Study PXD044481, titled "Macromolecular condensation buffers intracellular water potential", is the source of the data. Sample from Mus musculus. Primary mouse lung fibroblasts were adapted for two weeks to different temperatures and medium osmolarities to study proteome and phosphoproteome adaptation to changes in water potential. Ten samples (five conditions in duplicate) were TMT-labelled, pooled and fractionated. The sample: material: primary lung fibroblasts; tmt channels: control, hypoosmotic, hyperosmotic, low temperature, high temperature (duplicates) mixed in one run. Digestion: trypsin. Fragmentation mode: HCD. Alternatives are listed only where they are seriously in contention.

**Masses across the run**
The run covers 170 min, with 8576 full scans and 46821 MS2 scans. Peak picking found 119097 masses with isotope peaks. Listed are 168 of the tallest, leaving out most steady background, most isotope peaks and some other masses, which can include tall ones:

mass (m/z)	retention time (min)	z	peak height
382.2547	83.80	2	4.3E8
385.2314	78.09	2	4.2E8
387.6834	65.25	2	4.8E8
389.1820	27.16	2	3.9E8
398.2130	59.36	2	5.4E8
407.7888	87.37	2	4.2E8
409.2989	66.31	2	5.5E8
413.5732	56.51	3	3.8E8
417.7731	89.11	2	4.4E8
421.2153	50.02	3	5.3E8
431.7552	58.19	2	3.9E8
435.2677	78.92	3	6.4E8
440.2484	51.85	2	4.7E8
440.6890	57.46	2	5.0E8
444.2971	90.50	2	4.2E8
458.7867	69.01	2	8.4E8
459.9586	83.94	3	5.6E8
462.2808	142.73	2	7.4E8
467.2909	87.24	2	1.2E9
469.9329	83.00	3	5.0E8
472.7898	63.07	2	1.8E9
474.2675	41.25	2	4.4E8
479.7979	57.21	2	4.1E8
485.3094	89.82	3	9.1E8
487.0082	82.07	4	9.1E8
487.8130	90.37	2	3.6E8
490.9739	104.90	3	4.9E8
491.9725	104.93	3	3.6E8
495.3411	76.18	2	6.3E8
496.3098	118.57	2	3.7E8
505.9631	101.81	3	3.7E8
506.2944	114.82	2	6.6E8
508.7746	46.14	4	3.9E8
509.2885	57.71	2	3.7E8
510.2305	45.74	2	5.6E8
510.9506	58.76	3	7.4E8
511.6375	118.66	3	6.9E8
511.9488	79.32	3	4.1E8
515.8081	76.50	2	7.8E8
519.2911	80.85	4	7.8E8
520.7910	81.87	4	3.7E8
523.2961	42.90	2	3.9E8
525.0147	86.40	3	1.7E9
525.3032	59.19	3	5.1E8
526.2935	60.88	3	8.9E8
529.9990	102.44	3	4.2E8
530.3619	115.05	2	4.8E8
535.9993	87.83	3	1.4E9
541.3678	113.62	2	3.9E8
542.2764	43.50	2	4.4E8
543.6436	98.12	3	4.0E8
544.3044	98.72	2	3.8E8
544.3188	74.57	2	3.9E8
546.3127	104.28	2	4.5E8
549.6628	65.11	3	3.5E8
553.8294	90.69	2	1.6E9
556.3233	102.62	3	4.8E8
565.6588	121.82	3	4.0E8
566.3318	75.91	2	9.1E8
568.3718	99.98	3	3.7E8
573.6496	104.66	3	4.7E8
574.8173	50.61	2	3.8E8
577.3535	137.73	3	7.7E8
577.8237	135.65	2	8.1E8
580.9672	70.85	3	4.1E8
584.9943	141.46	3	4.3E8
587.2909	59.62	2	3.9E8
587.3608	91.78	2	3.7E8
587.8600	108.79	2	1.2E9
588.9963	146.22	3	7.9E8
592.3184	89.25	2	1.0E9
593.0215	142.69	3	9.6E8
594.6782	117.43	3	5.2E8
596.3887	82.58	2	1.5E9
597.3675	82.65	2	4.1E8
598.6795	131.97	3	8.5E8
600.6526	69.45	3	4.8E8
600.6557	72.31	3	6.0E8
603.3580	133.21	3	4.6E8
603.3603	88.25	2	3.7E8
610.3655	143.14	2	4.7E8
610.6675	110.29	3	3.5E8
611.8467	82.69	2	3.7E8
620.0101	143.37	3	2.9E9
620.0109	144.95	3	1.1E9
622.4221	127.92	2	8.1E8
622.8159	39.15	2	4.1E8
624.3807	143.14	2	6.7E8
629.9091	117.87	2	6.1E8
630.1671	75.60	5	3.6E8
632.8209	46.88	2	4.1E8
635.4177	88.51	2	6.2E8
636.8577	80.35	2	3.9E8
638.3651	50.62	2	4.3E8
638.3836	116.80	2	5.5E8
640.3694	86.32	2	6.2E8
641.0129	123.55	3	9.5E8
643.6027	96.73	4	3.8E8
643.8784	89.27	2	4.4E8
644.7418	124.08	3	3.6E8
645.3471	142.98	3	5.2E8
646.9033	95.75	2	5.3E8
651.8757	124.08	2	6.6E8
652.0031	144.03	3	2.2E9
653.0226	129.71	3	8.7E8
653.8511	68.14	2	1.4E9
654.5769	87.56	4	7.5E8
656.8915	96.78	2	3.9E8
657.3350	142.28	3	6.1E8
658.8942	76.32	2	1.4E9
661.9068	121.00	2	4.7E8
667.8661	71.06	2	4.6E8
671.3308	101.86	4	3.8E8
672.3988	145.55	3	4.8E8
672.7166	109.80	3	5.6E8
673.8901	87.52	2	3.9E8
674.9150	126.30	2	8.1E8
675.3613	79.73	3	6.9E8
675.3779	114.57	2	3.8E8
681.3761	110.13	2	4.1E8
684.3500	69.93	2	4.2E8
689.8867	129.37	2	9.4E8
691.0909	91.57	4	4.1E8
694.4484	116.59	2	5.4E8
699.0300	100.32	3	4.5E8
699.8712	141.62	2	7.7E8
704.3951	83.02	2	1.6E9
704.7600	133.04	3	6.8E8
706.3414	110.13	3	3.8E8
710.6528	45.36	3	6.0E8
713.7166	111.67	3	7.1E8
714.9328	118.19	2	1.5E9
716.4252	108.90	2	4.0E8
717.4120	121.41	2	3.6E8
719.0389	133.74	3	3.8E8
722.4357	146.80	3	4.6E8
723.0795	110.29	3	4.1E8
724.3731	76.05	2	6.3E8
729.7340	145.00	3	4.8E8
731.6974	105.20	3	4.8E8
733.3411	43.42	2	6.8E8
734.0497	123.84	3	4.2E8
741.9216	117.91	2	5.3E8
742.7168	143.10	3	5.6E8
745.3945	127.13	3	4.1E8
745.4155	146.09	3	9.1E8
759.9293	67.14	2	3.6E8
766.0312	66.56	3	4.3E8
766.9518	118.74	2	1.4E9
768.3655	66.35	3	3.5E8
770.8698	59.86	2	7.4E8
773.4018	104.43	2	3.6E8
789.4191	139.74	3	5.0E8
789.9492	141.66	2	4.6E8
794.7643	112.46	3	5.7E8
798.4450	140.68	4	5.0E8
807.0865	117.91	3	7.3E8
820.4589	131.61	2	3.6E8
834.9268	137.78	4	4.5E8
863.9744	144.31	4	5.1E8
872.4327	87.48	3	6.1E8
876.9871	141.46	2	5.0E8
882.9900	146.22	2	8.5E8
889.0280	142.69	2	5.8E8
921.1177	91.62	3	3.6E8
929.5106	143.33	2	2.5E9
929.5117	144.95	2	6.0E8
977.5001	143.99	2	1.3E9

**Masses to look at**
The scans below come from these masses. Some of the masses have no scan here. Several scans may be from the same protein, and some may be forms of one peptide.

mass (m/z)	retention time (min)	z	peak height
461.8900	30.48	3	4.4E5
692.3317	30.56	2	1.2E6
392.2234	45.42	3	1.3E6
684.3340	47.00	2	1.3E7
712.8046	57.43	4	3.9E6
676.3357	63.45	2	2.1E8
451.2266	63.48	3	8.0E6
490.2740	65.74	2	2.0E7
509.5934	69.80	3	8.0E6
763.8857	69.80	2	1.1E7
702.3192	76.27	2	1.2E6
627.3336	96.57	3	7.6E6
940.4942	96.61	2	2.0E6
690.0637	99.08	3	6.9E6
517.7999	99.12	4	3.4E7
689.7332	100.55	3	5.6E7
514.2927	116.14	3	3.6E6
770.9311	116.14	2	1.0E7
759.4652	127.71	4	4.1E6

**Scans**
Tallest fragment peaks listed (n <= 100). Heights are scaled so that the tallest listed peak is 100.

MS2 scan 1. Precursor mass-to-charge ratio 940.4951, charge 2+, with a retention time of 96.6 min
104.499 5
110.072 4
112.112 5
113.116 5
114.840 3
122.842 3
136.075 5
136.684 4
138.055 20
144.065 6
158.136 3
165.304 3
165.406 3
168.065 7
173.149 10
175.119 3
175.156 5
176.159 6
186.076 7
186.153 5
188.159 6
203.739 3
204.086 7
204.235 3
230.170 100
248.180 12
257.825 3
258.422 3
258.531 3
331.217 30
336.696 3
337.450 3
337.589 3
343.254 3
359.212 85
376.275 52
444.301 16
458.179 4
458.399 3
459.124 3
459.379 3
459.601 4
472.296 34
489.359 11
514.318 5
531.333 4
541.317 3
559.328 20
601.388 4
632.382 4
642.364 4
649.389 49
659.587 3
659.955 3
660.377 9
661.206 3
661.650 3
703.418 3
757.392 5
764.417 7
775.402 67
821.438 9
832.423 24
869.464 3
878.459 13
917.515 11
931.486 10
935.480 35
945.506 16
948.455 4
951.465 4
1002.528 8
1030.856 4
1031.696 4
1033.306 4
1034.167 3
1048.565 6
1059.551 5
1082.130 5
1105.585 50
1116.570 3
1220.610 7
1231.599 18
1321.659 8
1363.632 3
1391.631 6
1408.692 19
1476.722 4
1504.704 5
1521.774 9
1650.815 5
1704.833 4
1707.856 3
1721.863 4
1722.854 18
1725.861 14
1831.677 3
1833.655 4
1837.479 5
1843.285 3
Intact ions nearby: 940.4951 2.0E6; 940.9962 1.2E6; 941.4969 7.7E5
Peak labels:
y1: 376.275
y2: 489.359
y3: 649.389
y4: 764.417
y5: 821.438
y6: 878.459
y7: 935.480
y8: 1048.565
y9: 1105.585
y10: 1220.610
y11: 1321.659
y12: 1408.692
y13: 1521.774
b1: 359.212
b2: 472.296
b3: 559.328
b4: 660.377
b5: 775.402
b6: 832.423
b7: 945.506
b8: 1002.528
b9: 1059.551
b10: 1116.570
b11: 1231.599
b12: 1391.631
b13: 1504.704
b3-H2O: 541.317
b4-H2O: 642.364
b5-H2O: 757.392
a1: 331.217
a2: 444.301
a3: 531.333
a4: 632.382
a7: 917.515
a12: 1363.632
a13: 1476.722
parent-H2O++: 931.486
cleaved tag: 230.170
Assignment: (+229.16)-EISTDGLGGGDC(+57.02)LK(+229.16)
Chance of being right: 0.99
Runners-up: none found

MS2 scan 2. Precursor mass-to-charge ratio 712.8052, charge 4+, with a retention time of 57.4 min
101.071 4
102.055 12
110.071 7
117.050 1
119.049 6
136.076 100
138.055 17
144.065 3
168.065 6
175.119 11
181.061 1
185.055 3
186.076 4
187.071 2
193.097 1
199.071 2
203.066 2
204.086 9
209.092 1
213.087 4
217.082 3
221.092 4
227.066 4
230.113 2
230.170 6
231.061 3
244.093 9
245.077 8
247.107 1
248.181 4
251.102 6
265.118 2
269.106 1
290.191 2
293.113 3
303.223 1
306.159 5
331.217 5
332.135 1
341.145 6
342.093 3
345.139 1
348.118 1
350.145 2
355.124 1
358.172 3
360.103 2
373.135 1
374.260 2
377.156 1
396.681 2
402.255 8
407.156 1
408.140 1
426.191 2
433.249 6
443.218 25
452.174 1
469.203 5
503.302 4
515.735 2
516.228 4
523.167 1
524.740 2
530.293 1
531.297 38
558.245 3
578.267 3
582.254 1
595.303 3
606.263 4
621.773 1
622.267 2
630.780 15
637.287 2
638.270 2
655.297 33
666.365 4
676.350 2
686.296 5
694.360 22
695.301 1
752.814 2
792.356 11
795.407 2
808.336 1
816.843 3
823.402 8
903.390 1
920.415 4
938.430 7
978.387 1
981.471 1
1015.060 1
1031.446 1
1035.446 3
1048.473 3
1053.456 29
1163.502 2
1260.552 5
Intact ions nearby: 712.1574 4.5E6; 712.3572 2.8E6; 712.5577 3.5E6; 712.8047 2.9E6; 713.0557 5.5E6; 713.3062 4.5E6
Peak labels:
y1: 175.119
y2: 306.159
y3: 443.218
y4: 558.245
y5: 655.297
y6: 792.356
y6++: 396.681
y7: 920.415
y8: 1048.473
y8++: 524.740
y9: 1163.502
y9++: 582.254
y10: 1260.552
y10++: 630.780
y11++: 695.301
y12++: 752.814
y14++: 816.843
b1: 331.217
b2: 402.255
b3: 531.297
b4: 694.360
b5: 823.402
b6: 938.430
b7: 1053.456
y3-NH3: 426.191
y5-H2O: 637.287
y5-NH3: 638.270
y7-NH3: 903.390
y8-NH3: 1031.446
y8-H2O++: 515.735
y8-NH3++: 516.228
y10-H2O++: 621.773
y10-NH3++: 622.267
y11-H2O++: 686.296
y14-NH3++: 808.336
b4-H2O: 676.350
b7-H2O: 1035.446
a1: 303.223
a2: 374.260
a3: 503.302
a4: 666.365
a5: 795.407
AD internal: 187.071
YG-CO internal: 193.097
DD-CO internal: 203.066
PD internal: 213.087
ED-CO internal: 217.082
YG internal: 221.092
ED-H2O internal: 227.066
DD internal: 231.061
DQ internal: 244.093
ED internal: 245.077
EY-CO internal: 265.118
HM internal: 269.106
EY internal: 293.113
PDQ internal: 341.145
EDD-H2O internal: 342.093
HPD internal: 350.145
EDD internal: 360.103
GADE internal: 373.135
DYGA internal: 407.156
YED internal: 408.140
PDQQ internal: 469.203
YEDD internal: 523.167
PDQQH internal: 606.263
imm Q: 101.071
imm E: 102.055
imm H: 110.071
imm Y: 136.076
cleaved tag: 230.170
Assignment: (+229.16)-TAEYEDDYGADEPDQQHPDHMR
Chance of being right: 0.99
Runners-up: none found

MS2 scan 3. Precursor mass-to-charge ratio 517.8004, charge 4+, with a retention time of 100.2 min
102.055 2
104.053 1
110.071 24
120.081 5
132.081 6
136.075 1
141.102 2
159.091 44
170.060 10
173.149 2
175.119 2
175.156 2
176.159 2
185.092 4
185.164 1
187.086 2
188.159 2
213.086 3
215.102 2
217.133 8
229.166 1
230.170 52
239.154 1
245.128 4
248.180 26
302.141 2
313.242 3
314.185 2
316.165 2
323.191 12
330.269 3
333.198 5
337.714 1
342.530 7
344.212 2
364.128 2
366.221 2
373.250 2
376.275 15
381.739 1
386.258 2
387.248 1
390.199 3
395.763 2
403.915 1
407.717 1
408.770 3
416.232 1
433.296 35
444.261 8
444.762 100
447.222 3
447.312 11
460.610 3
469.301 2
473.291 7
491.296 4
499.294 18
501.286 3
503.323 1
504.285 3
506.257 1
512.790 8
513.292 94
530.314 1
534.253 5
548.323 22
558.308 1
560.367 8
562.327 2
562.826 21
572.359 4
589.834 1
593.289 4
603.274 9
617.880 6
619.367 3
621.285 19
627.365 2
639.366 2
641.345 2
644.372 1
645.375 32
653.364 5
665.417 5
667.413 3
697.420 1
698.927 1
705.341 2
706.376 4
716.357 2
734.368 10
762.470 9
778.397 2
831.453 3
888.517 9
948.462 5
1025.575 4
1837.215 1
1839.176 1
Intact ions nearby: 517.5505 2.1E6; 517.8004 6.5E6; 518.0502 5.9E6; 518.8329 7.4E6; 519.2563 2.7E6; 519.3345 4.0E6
Peak labels:
y1: 376.275
y2: 447.312
y4: 665.417
y5: 762.470
y5++: 381.739
y6++: 560.367
y7++: 617.880
y8++: 667.413
b1: 390.199
b2: 447.222
b3: 534.253
b4: 621.285
b5: 734.368
b7: 948.462
b8++: 653.364
b4-H2O: 603.274
b5-H2O: 716.357
a3: 506.257
a4: 593.289
a5: 706.376
parent-NH3++++: 513.292
PFA internal: 316.165
VDK(+229.16) internal: 572.359
imm F: 120.081
cleaved tag: 230.170
Assignment: (+229.16)-C(+57.02)GSSLVDK(+229.16)PFAAK(+229.16) picked at isotope +1
Chance of being right: 0.99
Runners-up: none found

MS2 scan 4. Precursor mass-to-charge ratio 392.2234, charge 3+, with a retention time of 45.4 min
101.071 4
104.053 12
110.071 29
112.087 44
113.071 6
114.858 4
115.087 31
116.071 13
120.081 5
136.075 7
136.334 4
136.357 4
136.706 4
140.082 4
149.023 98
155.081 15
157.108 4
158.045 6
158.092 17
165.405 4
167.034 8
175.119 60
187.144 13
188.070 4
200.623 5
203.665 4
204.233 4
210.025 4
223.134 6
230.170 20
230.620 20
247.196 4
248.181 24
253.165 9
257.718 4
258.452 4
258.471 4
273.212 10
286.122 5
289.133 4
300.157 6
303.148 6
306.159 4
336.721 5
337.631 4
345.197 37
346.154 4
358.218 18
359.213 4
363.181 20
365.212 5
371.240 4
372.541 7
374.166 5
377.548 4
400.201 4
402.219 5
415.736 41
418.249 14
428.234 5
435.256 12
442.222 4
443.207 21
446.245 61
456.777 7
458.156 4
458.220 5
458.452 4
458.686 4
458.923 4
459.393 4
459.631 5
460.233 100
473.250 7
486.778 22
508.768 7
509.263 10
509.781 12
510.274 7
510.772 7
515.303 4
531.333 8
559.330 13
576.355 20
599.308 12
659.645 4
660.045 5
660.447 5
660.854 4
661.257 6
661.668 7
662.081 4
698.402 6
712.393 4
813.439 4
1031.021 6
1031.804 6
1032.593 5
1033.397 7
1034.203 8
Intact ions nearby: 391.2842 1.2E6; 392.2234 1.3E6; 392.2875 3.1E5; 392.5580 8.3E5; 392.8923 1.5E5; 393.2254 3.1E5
Peak labels:
y1: 175.119
y2: 306.159
y3: 363.181
y4: 460.233
y4++: 230.620
y6++: 365.212
y7++: 415.736
b1: 345.197
b2: 446.245
b3: 559.330
b4++: 358.218
b6++: 435.256
y1-H2O: 157.108
y1-NH3: 158.092
y2-NH3: 289.133
y3-NH3: 346.154
y4-H2O: 442.222
y4-NH3: 443.207
y5-NH3: 599.308
y5-NH3++: 300.157
y6-NH3: 712.393
y7-NH3: 813.439
b2-H2O: 428.234
b4-NH3: 698.402
a2: 418.249
a3: 531.333
PG internal: 155.081
PGM internal: 286.122
TLR internal: 371.240
imm M: 104.053
imm R-NH3: 112.087
cleaved tag: 230.170
Assignment: (+229.16)-DTLRPGMR
Chance of being right: 0.99
Runners-up: none found

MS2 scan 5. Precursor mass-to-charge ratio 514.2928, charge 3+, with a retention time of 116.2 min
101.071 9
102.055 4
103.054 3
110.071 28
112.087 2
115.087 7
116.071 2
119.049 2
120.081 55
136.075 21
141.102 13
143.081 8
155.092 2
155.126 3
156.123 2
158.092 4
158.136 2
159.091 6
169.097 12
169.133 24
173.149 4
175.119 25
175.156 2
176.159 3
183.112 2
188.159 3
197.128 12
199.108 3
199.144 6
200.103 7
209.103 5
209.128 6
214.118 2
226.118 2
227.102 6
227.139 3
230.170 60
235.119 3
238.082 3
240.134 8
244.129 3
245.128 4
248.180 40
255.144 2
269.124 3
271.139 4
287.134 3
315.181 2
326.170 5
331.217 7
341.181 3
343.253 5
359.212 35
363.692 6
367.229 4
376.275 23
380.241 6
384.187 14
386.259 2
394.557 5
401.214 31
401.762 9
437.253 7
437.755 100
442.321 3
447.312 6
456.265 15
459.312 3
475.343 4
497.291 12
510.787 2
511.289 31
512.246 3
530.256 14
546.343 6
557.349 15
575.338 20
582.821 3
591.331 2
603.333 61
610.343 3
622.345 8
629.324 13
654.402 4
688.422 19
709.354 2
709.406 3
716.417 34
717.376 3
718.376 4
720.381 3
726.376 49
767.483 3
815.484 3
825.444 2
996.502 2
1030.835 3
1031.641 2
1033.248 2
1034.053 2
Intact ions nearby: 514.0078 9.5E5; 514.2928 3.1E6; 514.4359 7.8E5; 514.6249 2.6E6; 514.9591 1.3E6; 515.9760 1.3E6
Peak labels:
y1: 175.119
y3: 401.214
y4: 530.256
y5: 629.324
y6: 726.376
y6++: 363.692
y7: 825.444
b1: 359.212
b2: 456.265
b3: 603.333
b4: 716.417
b5: 815.484
y1-NH3: 158.092
y2-NH3: 287.134
y3-NH3: 384.187
y4-H2O: 512.246
y6-NH3: 709.354
y10-H2O++: 582.821
a1: 331.217
a3: 575.338
a4: 688.422
PVE internal: 326.170
imm E: 102.055
imm R-NH3: 112.087
imm F: 120.081
cleaved tag: 230.170
Assignment: (+229.16)-EPFIVPVEPER
Chance of being right: 0.90
Runners-up: none found

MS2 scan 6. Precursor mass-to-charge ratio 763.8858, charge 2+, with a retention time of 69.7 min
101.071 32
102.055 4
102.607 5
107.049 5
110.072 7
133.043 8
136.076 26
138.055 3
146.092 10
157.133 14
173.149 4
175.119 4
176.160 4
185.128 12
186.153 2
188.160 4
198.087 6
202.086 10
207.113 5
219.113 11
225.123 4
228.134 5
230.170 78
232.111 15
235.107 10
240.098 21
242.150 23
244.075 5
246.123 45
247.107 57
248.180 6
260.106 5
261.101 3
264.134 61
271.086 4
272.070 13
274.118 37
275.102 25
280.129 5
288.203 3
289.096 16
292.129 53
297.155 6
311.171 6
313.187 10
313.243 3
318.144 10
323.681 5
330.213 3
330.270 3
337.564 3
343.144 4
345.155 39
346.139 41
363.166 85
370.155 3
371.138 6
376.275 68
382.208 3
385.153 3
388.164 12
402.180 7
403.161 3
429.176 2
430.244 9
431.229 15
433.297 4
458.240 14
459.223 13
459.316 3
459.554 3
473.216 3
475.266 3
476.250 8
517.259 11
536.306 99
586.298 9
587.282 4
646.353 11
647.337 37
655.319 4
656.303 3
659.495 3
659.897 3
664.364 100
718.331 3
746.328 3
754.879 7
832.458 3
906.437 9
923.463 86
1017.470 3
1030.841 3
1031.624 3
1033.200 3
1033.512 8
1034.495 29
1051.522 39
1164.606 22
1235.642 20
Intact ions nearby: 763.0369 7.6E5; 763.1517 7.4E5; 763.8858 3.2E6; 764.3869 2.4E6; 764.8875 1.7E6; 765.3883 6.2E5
Peak labels:
y1: 376.275
y2: 536.306
y3: 664.364
y5: 923.463
y6: 1051.522
y7: 1164.606
y8: 1235.642
b2: 292.129
b3: 363.166
b4: 476.250
y3-H2O: 646.353
y3-NH3: 647.337
y5-NH3: 906.437
y6-NH3: 1034.495
b2-H2O: 274.118
b2-NH3: 275.102
b3-H2O: 345.155
b3-NH3: 346.139
b4-H2O: 458.240
b4-NH3: 459.223
b5-H2O: 586.298
b5-NH3: 587.282
b6-H2O: 746.328
a1: 101.071
a2: 264.134
parent-H2O++: 754.879
AL-CO internal: 157.133
AL internal: 185.128
YA-CO internal: 207.113
VQ internal: 228.134
C(+57.02)V-CO internal: 232.111
YA internal: 235.107
LQ internal: 242.150
C(+57.02)V internal: 260.106
QC(+57.02)-CO internal: 261.101
QC(+57.02) internal: 289.096
ALQ internal: 313.187
QC(+57.02)V internal: 388.164
LQC(+57.02) internal: 402.180
ALQC(+57.02) internal: 473.216
imm C(cam): 133.043
imm Y: 136.076
cleaved tag: 230.170
Assignment: QYALQC(+57.02)VQC(+57.02)K(+229.16)
Chance of being right: 0.99
Runners-up: none found

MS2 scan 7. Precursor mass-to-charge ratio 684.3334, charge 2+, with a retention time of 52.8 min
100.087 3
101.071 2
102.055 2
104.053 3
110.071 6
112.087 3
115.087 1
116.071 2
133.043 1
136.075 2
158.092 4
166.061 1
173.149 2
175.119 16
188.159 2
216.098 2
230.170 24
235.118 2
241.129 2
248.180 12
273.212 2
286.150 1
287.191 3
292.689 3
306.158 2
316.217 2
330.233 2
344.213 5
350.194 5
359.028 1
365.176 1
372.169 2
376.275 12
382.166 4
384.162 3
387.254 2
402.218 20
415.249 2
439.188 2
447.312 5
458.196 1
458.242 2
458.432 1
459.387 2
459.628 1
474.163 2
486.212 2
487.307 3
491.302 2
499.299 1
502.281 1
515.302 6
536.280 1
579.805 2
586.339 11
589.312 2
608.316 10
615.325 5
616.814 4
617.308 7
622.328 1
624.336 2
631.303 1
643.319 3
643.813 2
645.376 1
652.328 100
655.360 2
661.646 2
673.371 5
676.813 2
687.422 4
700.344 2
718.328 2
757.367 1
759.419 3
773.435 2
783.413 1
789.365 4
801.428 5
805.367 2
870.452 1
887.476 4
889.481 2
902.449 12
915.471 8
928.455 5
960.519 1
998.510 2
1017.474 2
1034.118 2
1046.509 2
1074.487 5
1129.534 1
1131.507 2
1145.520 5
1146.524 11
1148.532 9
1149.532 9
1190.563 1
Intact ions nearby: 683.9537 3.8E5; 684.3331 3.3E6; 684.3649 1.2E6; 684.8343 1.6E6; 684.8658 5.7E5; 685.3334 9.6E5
Peak labels:
y1: 175.119
y2: 306.158
b1: 287.191
b2: 402.218
b3: 515.302
b4: 586.339
b5: 673.371
b6: 801.428
b7: 915.471
y1-NH3: 158.092
y6-CH4SO: 718.328
y7-CH4SO: 789.365
y8-CH4SO: 902.449
y9-CH4SO: 1017.474
b5-H2O: 655.360
b6-H2O: 783.413
b8-CH4SO: 998.510
a3: 487.307
a5: 645.376
a6: 773.435
a7: 887.476
imm Q: 101.071
imm M: 104.053
imm R-NH3: 112.087
cleaved tag: 230.170
Assignment: (+229.16)-GDIASQNM(+15.99)MR
Chance of being right: 0.55
Runners-up: (+229.16)-GDIASQNMM(+15.99)R (0.40)
Localization is not certain.

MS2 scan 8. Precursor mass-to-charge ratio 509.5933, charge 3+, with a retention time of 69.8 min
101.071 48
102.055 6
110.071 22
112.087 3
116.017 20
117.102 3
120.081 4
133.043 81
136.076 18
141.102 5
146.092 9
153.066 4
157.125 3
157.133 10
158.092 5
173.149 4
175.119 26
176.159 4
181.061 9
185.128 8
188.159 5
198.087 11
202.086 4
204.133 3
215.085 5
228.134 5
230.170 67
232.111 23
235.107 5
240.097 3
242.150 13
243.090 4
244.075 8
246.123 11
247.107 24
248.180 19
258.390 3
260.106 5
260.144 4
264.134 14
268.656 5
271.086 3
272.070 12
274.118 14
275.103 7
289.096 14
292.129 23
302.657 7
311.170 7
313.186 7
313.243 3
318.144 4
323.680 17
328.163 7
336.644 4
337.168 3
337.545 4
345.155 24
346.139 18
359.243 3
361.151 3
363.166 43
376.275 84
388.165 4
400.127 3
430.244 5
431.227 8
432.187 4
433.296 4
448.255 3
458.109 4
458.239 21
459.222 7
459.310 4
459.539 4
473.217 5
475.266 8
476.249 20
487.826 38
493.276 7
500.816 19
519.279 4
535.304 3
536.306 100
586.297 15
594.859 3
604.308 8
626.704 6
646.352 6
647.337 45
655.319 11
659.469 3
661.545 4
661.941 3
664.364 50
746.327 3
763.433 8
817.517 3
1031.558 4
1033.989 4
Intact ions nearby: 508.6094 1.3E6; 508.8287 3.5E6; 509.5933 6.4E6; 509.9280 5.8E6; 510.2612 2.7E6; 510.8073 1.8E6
The same neutral mass as scan 6, in a different charge state and at about the same time. Recurring here: that scan's b2, b3, b4, y1, y2 and y3.
Peak labels:
y1: 376.275
y2: 536.306
y2++: 268.656
y3: 664.364
y4: 763.433
b2: 292.129
b3: 363.166
b4: 476.249
b5: 604.308
y2-NH3: 519.279
y2-NH3++: 260.144
y3-H2O: 646.352
y3-NH3: 647.337
b2-H2O: 274.118
b2-NH3: 275.103
b3-H2O: 345.155
b3-NH3: 346.139
b4-H2O: 458.239
b4-NH3: 459.222
b5-H2O: 586.297
b6-H2O: 746.327
a1: 101.071
a2: 264.134
a4: 448.255
AL-CO internal: 157.133
AL internal: 185.128
VQ internal: 228.134
C(+57.02)V-CO internal: 232.111
YA internal: 235.107
LQ internal: 242.150
C(+57.02)V internal: 260.106
QC(+57.02) internal: 289.096
ALQ internal: 313.186
QC(+57.02)V internal: 388.165
ALQC(+57.02) internal: 473.217
imm C(cam): 133.043
imm Y: 136.076
cleaved tag: 230.170
Assignment: QYALQC(+57.02)VQC(+57.02)K(+229.16)
Chance of being right: 0.99
Runners-up: none found

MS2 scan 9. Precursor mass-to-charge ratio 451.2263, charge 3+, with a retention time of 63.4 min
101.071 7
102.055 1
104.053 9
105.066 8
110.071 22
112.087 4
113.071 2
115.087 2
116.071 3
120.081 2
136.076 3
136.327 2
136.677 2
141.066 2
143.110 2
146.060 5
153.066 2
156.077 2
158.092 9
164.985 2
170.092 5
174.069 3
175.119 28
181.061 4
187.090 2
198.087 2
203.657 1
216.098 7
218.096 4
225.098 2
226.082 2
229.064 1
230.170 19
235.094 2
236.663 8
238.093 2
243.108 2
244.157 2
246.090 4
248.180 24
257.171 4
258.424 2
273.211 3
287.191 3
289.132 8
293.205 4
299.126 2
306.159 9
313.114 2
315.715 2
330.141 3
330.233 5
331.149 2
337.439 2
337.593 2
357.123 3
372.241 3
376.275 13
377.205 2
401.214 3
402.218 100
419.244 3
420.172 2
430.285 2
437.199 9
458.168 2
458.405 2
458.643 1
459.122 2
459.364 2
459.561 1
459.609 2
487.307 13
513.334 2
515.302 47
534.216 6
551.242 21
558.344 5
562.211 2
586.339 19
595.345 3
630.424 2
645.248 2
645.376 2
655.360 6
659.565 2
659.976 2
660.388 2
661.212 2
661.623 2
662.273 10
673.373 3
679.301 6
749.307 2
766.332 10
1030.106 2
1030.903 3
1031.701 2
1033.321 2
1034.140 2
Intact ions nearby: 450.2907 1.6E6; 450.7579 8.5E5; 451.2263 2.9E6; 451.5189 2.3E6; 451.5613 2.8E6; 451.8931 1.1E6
Peak labels:
y1: 175.119
y2: 306.159
y3: 437.199
y4: 551.242
y5: 679.301
y6: 766.332
b1: 287.191
b2: 402.218
b3: 515.302
b4: 586.339
b5: 673.373
y1-NH3: 158.092
y2-NH3: 289.132
y3-NH3: 420.172
y4-NH3: 534.216
y5-NH3: 662.273
y6-NH3: 749.307
b5-H2O: 655.360
a3: 487.307
a4: 558.344
a5: 645.376
SQ-H2O internal: 198.087
SQ internal: 216.098
NM-CO internal: 218.096
QN internal: 243.108
NM internal: 246.090
SQN internal: 330.141
imm Q: 101.071
imm M: 104.053
imm R-NH3: 112.087
cleaved tag: 230.170
Assignment: (+229.16)-GDIASQNMMR
Chance of being right: 0.99
Runners-up: none found

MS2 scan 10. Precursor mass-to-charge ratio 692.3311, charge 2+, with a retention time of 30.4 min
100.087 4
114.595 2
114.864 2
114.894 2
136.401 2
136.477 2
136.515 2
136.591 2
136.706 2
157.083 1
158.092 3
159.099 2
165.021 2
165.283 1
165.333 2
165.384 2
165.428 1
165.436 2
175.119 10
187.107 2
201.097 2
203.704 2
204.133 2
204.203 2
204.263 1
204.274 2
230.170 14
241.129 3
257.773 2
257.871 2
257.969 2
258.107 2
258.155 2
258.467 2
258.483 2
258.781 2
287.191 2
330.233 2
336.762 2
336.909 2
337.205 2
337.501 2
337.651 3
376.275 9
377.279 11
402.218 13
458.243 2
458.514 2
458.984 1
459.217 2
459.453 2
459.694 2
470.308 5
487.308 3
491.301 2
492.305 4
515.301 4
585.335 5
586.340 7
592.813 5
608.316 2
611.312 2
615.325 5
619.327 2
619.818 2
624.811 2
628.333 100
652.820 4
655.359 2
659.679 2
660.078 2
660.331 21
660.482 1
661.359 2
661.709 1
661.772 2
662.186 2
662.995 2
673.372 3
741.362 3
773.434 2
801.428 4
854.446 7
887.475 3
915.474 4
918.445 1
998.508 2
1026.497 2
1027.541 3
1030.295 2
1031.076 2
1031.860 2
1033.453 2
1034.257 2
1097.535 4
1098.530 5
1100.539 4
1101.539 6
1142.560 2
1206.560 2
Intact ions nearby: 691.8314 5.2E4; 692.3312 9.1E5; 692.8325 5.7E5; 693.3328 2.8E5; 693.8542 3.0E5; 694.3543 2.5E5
Relative to scan 9, the neutral mass is about 31.99 Da heavier. Recurring here: scan 9's b1, b2, b3, b4, b5 and y1.
Peak labels:
y1: 175.119
b1: 287.191
b2: 402.218
b3: 515.301
b4: 586.340
b5: 673.372
b6: 801.428
b7: 915.474
y1-NH3: 158.092
y2-CH4SO: 258.155
y8-CH4SO: 918.445
b5-H2O: 655.359
b8-CH4SO: 998.508
a3: 487.308
a6: 773.434
a7: 887.475
parent-CH4SO++: 660.331
cleaved tag: 230.170
Assignment: (+229.16)-GDIASQNM(+15.99)M(+15.99)R
Chance of being right: 0.90
Runners-up: none found

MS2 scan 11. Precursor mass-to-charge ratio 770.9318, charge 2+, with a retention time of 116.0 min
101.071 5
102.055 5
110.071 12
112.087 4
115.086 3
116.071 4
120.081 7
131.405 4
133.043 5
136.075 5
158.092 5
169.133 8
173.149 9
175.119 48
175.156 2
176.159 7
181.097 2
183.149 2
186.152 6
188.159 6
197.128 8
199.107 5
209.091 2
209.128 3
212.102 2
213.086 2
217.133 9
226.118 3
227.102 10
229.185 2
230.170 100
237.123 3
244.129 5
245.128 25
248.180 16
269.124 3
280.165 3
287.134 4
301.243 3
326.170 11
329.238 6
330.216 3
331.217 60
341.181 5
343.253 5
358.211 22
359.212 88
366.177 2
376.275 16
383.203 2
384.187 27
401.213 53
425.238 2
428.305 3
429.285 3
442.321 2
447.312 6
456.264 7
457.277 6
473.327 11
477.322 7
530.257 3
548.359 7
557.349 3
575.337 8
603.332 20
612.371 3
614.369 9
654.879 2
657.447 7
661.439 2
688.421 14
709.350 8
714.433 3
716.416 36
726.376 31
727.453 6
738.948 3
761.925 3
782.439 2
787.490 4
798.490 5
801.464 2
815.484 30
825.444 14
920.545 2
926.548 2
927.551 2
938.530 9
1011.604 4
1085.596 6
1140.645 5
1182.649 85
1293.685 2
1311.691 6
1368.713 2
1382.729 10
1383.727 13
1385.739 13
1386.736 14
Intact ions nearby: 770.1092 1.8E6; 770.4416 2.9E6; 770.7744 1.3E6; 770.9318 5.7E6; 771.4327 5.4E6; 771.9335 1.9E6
Same neutral mass as scan 5, in a different charge state and at about the same time. The peaks in common include that scan's b3, b4, b5, y1, y3, y4, y6 and y7.
Peak labels:
y1: 175.119
y3: 401.213
y4: 530.257
y6: 726.376
y7: 825.444
y8: 938.530
y9: 1085.596
y10: 1182.649
b1: 359.212
b2: 456.264
b3: 603.332
b4: 716.416
b5: 815.484
b7: 1011.604
b8: 1140.645
y1-NH3: 158.092
y2-NH3: 287.134
y3-H2O: 383.203
y3-NH3: 384.187
y6-NH3: 709.350
a1: 331.217
a3: 575.337
a4: 688.421
a5: 787.490
parent-H2O++: 761.925
VP-CO internal: 169.133
VP internal: 197.128
EP-CO internal: 199.107
EP-H2O internal: 209.091
PF-CO internal: 217.133
EP internal: 227.102
PF internal: 245.128
PVE internal: 326.170
PFI internal: 358.211
VPVE internal: 425.238
PFIV internal: 457.277
imm E: 102.055
imm R-NH3: 112.087
imm F: 120.081
cleaved tag: 230.170
Assignment: (+229.16)-EPFIVPVEPER
Chance of being right: 0.99
Runners-up: none found

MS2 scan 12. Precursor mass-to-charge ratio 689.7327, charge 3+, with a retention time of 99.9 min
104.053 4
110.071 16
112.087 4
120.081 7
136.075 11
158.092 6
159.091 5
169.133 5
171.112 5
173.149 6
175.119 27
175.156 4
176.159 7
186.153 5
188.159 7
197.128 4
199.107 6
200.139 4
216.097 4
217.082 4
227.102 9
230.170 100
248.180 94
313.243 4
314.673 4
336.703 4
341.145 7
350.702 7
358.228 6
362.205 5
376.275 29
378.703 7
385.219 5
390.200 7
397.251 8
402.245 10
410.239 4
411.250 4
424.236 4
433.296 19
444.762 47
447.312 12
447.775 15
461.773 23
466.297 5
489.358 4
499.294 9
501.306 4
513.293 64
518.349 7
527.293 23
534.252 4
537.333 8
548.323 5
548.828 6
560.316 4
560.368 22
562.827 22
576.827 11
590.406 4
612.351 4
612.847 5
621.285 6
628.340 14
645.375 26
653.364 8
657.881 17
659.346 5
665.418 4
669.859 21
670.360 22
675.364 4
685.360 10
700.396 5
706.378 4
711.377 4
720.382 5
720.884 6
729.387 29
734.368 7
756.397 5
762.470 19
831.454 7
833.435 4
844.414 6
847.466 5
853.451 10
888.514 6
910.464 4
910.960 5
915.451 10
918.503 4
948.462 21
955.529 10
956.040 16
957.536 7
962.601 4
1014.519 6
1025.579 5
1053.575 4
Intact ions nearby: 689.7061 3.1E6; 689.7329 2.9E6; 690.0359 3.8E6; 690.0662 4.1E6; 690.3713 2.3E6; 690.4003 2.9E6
Peak labels:
y1: 376.275
y2: 447.312
y3: 518.349
y4: 665.418
y5: 762.470
y6++: 560.368
b1: 390.200
b3: 534.252
b4: 621.285
b5: 734.368
b6: 833.435
b7: 948.462
b8++: 653.364
a1: 362.205
a5: 706.378
imm F: 120.081
cleaved tag: 230.170
Assignment: (+229.16)-C(+57.02)GSSLVDK(+229.16)PFAAK(+229.16)
Chance of being right: 0.90
Runners-up: none found

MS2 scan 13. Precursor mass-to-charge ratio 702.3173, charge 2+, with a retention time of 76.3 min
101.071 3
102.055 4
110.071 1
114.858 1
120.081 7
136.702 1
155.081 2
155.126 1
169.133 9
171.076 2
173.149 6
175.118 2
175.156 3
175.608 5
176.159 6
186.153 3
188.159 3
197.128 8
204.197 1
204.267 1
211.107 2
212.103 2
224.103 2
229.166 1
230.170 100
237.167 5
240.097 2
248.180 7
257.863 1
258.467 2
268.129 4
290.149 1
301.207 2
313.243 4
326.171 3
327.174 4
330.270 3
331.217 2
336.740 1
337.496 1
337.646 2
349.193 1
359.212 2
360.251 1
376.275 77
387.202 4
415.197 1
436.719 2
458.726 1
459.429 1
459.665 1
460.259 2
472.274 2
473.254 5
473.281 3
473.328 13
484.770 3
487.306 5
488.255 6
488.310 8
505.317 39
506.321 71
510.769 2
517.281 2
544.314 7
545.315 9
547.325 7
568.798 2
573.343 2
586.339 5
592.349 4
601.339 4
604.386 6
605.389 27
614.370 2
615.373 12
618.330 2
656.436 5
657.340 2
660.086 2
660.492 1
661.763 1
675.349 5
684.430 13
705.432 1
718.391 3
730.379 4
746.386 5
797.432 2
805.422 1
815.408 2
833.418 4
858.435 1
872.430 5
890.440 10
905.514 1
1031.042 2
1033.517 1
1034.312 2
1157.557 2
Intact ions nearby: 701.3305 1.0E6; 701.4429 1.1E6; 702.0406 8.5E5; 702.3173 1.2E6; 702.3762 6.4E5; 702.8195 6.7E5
Peak labels: nothing assigned
Assignment: not identified

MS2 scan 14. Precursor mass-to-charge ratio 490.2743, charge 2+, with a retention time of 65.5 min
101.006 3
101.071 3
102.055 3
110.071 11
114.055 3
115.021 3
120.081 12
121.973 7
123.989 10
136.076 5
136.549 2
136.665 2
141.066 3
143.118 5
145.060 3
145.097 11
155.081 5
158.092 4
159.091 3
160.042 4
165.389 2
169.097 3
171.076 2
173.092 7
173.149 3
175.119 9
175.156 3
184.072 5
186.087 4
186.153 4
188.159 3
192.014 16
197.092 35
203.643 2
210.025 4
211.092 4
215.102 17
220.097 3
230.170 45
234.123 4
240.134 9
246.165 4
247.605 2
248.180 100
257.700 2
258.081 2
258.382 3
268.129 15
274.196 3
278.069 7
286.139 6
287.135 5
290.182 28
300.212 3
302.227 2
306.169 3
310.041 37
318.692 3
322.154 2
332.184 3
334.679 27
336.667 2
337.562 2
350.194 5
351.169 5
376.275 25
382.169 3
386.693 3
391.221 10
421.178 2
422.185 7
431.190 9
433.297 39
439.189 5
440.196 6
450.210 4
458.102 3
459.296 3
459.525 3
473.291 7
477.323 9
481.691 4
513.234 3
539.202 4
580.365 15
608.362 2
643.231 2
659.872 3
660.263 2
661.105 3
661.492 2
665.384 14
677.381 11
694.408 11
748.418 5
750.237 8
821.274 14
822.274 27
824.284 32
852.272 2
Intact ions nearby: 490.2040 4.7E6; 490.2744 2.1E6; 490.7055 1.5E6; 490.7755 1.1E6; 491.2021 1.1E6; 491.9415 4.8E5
Peak labels:
y1: 376.275
y2: 433.297
y3: 580.365
y4: 694.408
b1: 114.055
b2: 215.102
b3: 286.139
y4-NH3: 677.381
y5-NH3: 748.418
b2-H2O: 197.092
b3-H2O: 268.129
b4-H2O: 382.169
TAN internal: 287.135
imm F: 120.081
cleaved tag: 230.170
Assignment: (+42.01)-ATANFGK(+229.16)
Chance of being right: 0.99
Runners-up: none found

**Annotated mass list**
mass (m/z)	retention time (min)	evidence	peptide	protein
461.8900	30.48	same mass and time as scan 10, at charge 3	(+229.16)-GDIASQNM(+15.99)M(+15.99)R	Col12a1
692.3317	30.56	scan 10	(+229.16)-GDIASQNM(+15.99)M(+15.99)R	Col12a1
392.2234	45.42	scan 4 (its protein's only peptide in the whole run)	(+229.16)-DTLRPGMR	Cul7 (rests on one peptide)
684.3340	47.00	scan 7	(+229.16)-GDIASQNM(+15.99)MR (site uncertain)	Col12a1
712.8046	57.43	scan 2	(+229.16)-TAEYEDDYGADEPDQQHPDHMR	Col12a1
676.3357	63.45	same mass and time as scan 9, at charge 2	(+229.16)-GDIASQNMMR	Col12a1
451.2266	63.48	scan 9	(+229.16)-GDIASQNMMR	Col12a1
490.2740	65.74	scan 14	(+42.01)-ATANFGK(+229.16)	Kif2a
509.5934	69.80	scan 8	QYALQC(+57.02)VQC(+57.02)K(+229.16)	Fhl2
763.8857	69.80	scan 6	QYALQC(+57.02)VQC(+57.02)K(+229.16)	Fhl2
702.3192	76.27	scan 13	no label	-
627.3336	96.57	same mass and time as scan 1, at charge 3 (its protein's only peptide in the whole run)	(+229.16)-EISTDGLGGGDC(+57.02)LK(+229.16)	Agpat1 (rests on one peptide)
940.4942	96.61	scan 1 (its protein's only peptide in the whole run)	(+229.16)-EISTDGLGGGDC(+57.02)LK(+229.16)	Agpat1 (rests on one peptide)
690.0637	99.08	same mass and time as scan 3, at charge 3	(+229.16)-C(+57.02)GSSLVDK(+229.16)PFAAK(+229.16) picked at isotope +1	Fhl2
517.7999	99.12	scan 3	(+229.16)-C(+57.02)GSSLVDK(+229.16)PFAAK(+229.16) picked at isotope +1	Fhl2
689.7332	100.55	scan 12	(+229.16)-C(+57.02)GSSLVDK(+229.16)PFAAK(+229.16)	Fhl2
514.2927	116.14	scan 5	(+229.16)-EPFIVPVEPER	Col12a1
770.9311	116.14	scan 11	(+229.16)-EPFIVPVEPER	Col12a1
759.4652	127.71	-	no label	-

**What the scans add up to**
- Scans 2, 5, 7, 9, 10 and 11: 3 peptides of Collagen alpha-1(XII) chain (Col12a1, Q60847). These scans cover residues 2898-2907 and 3077-3109 of its 3120 residues.
- Scans 3, 6, 8 and 12: 2 peptides of Four and a half LIM domains protein 2 (Fhl2, O70433). These scans cover residues 71-83 and 157-166 of its 279 residues.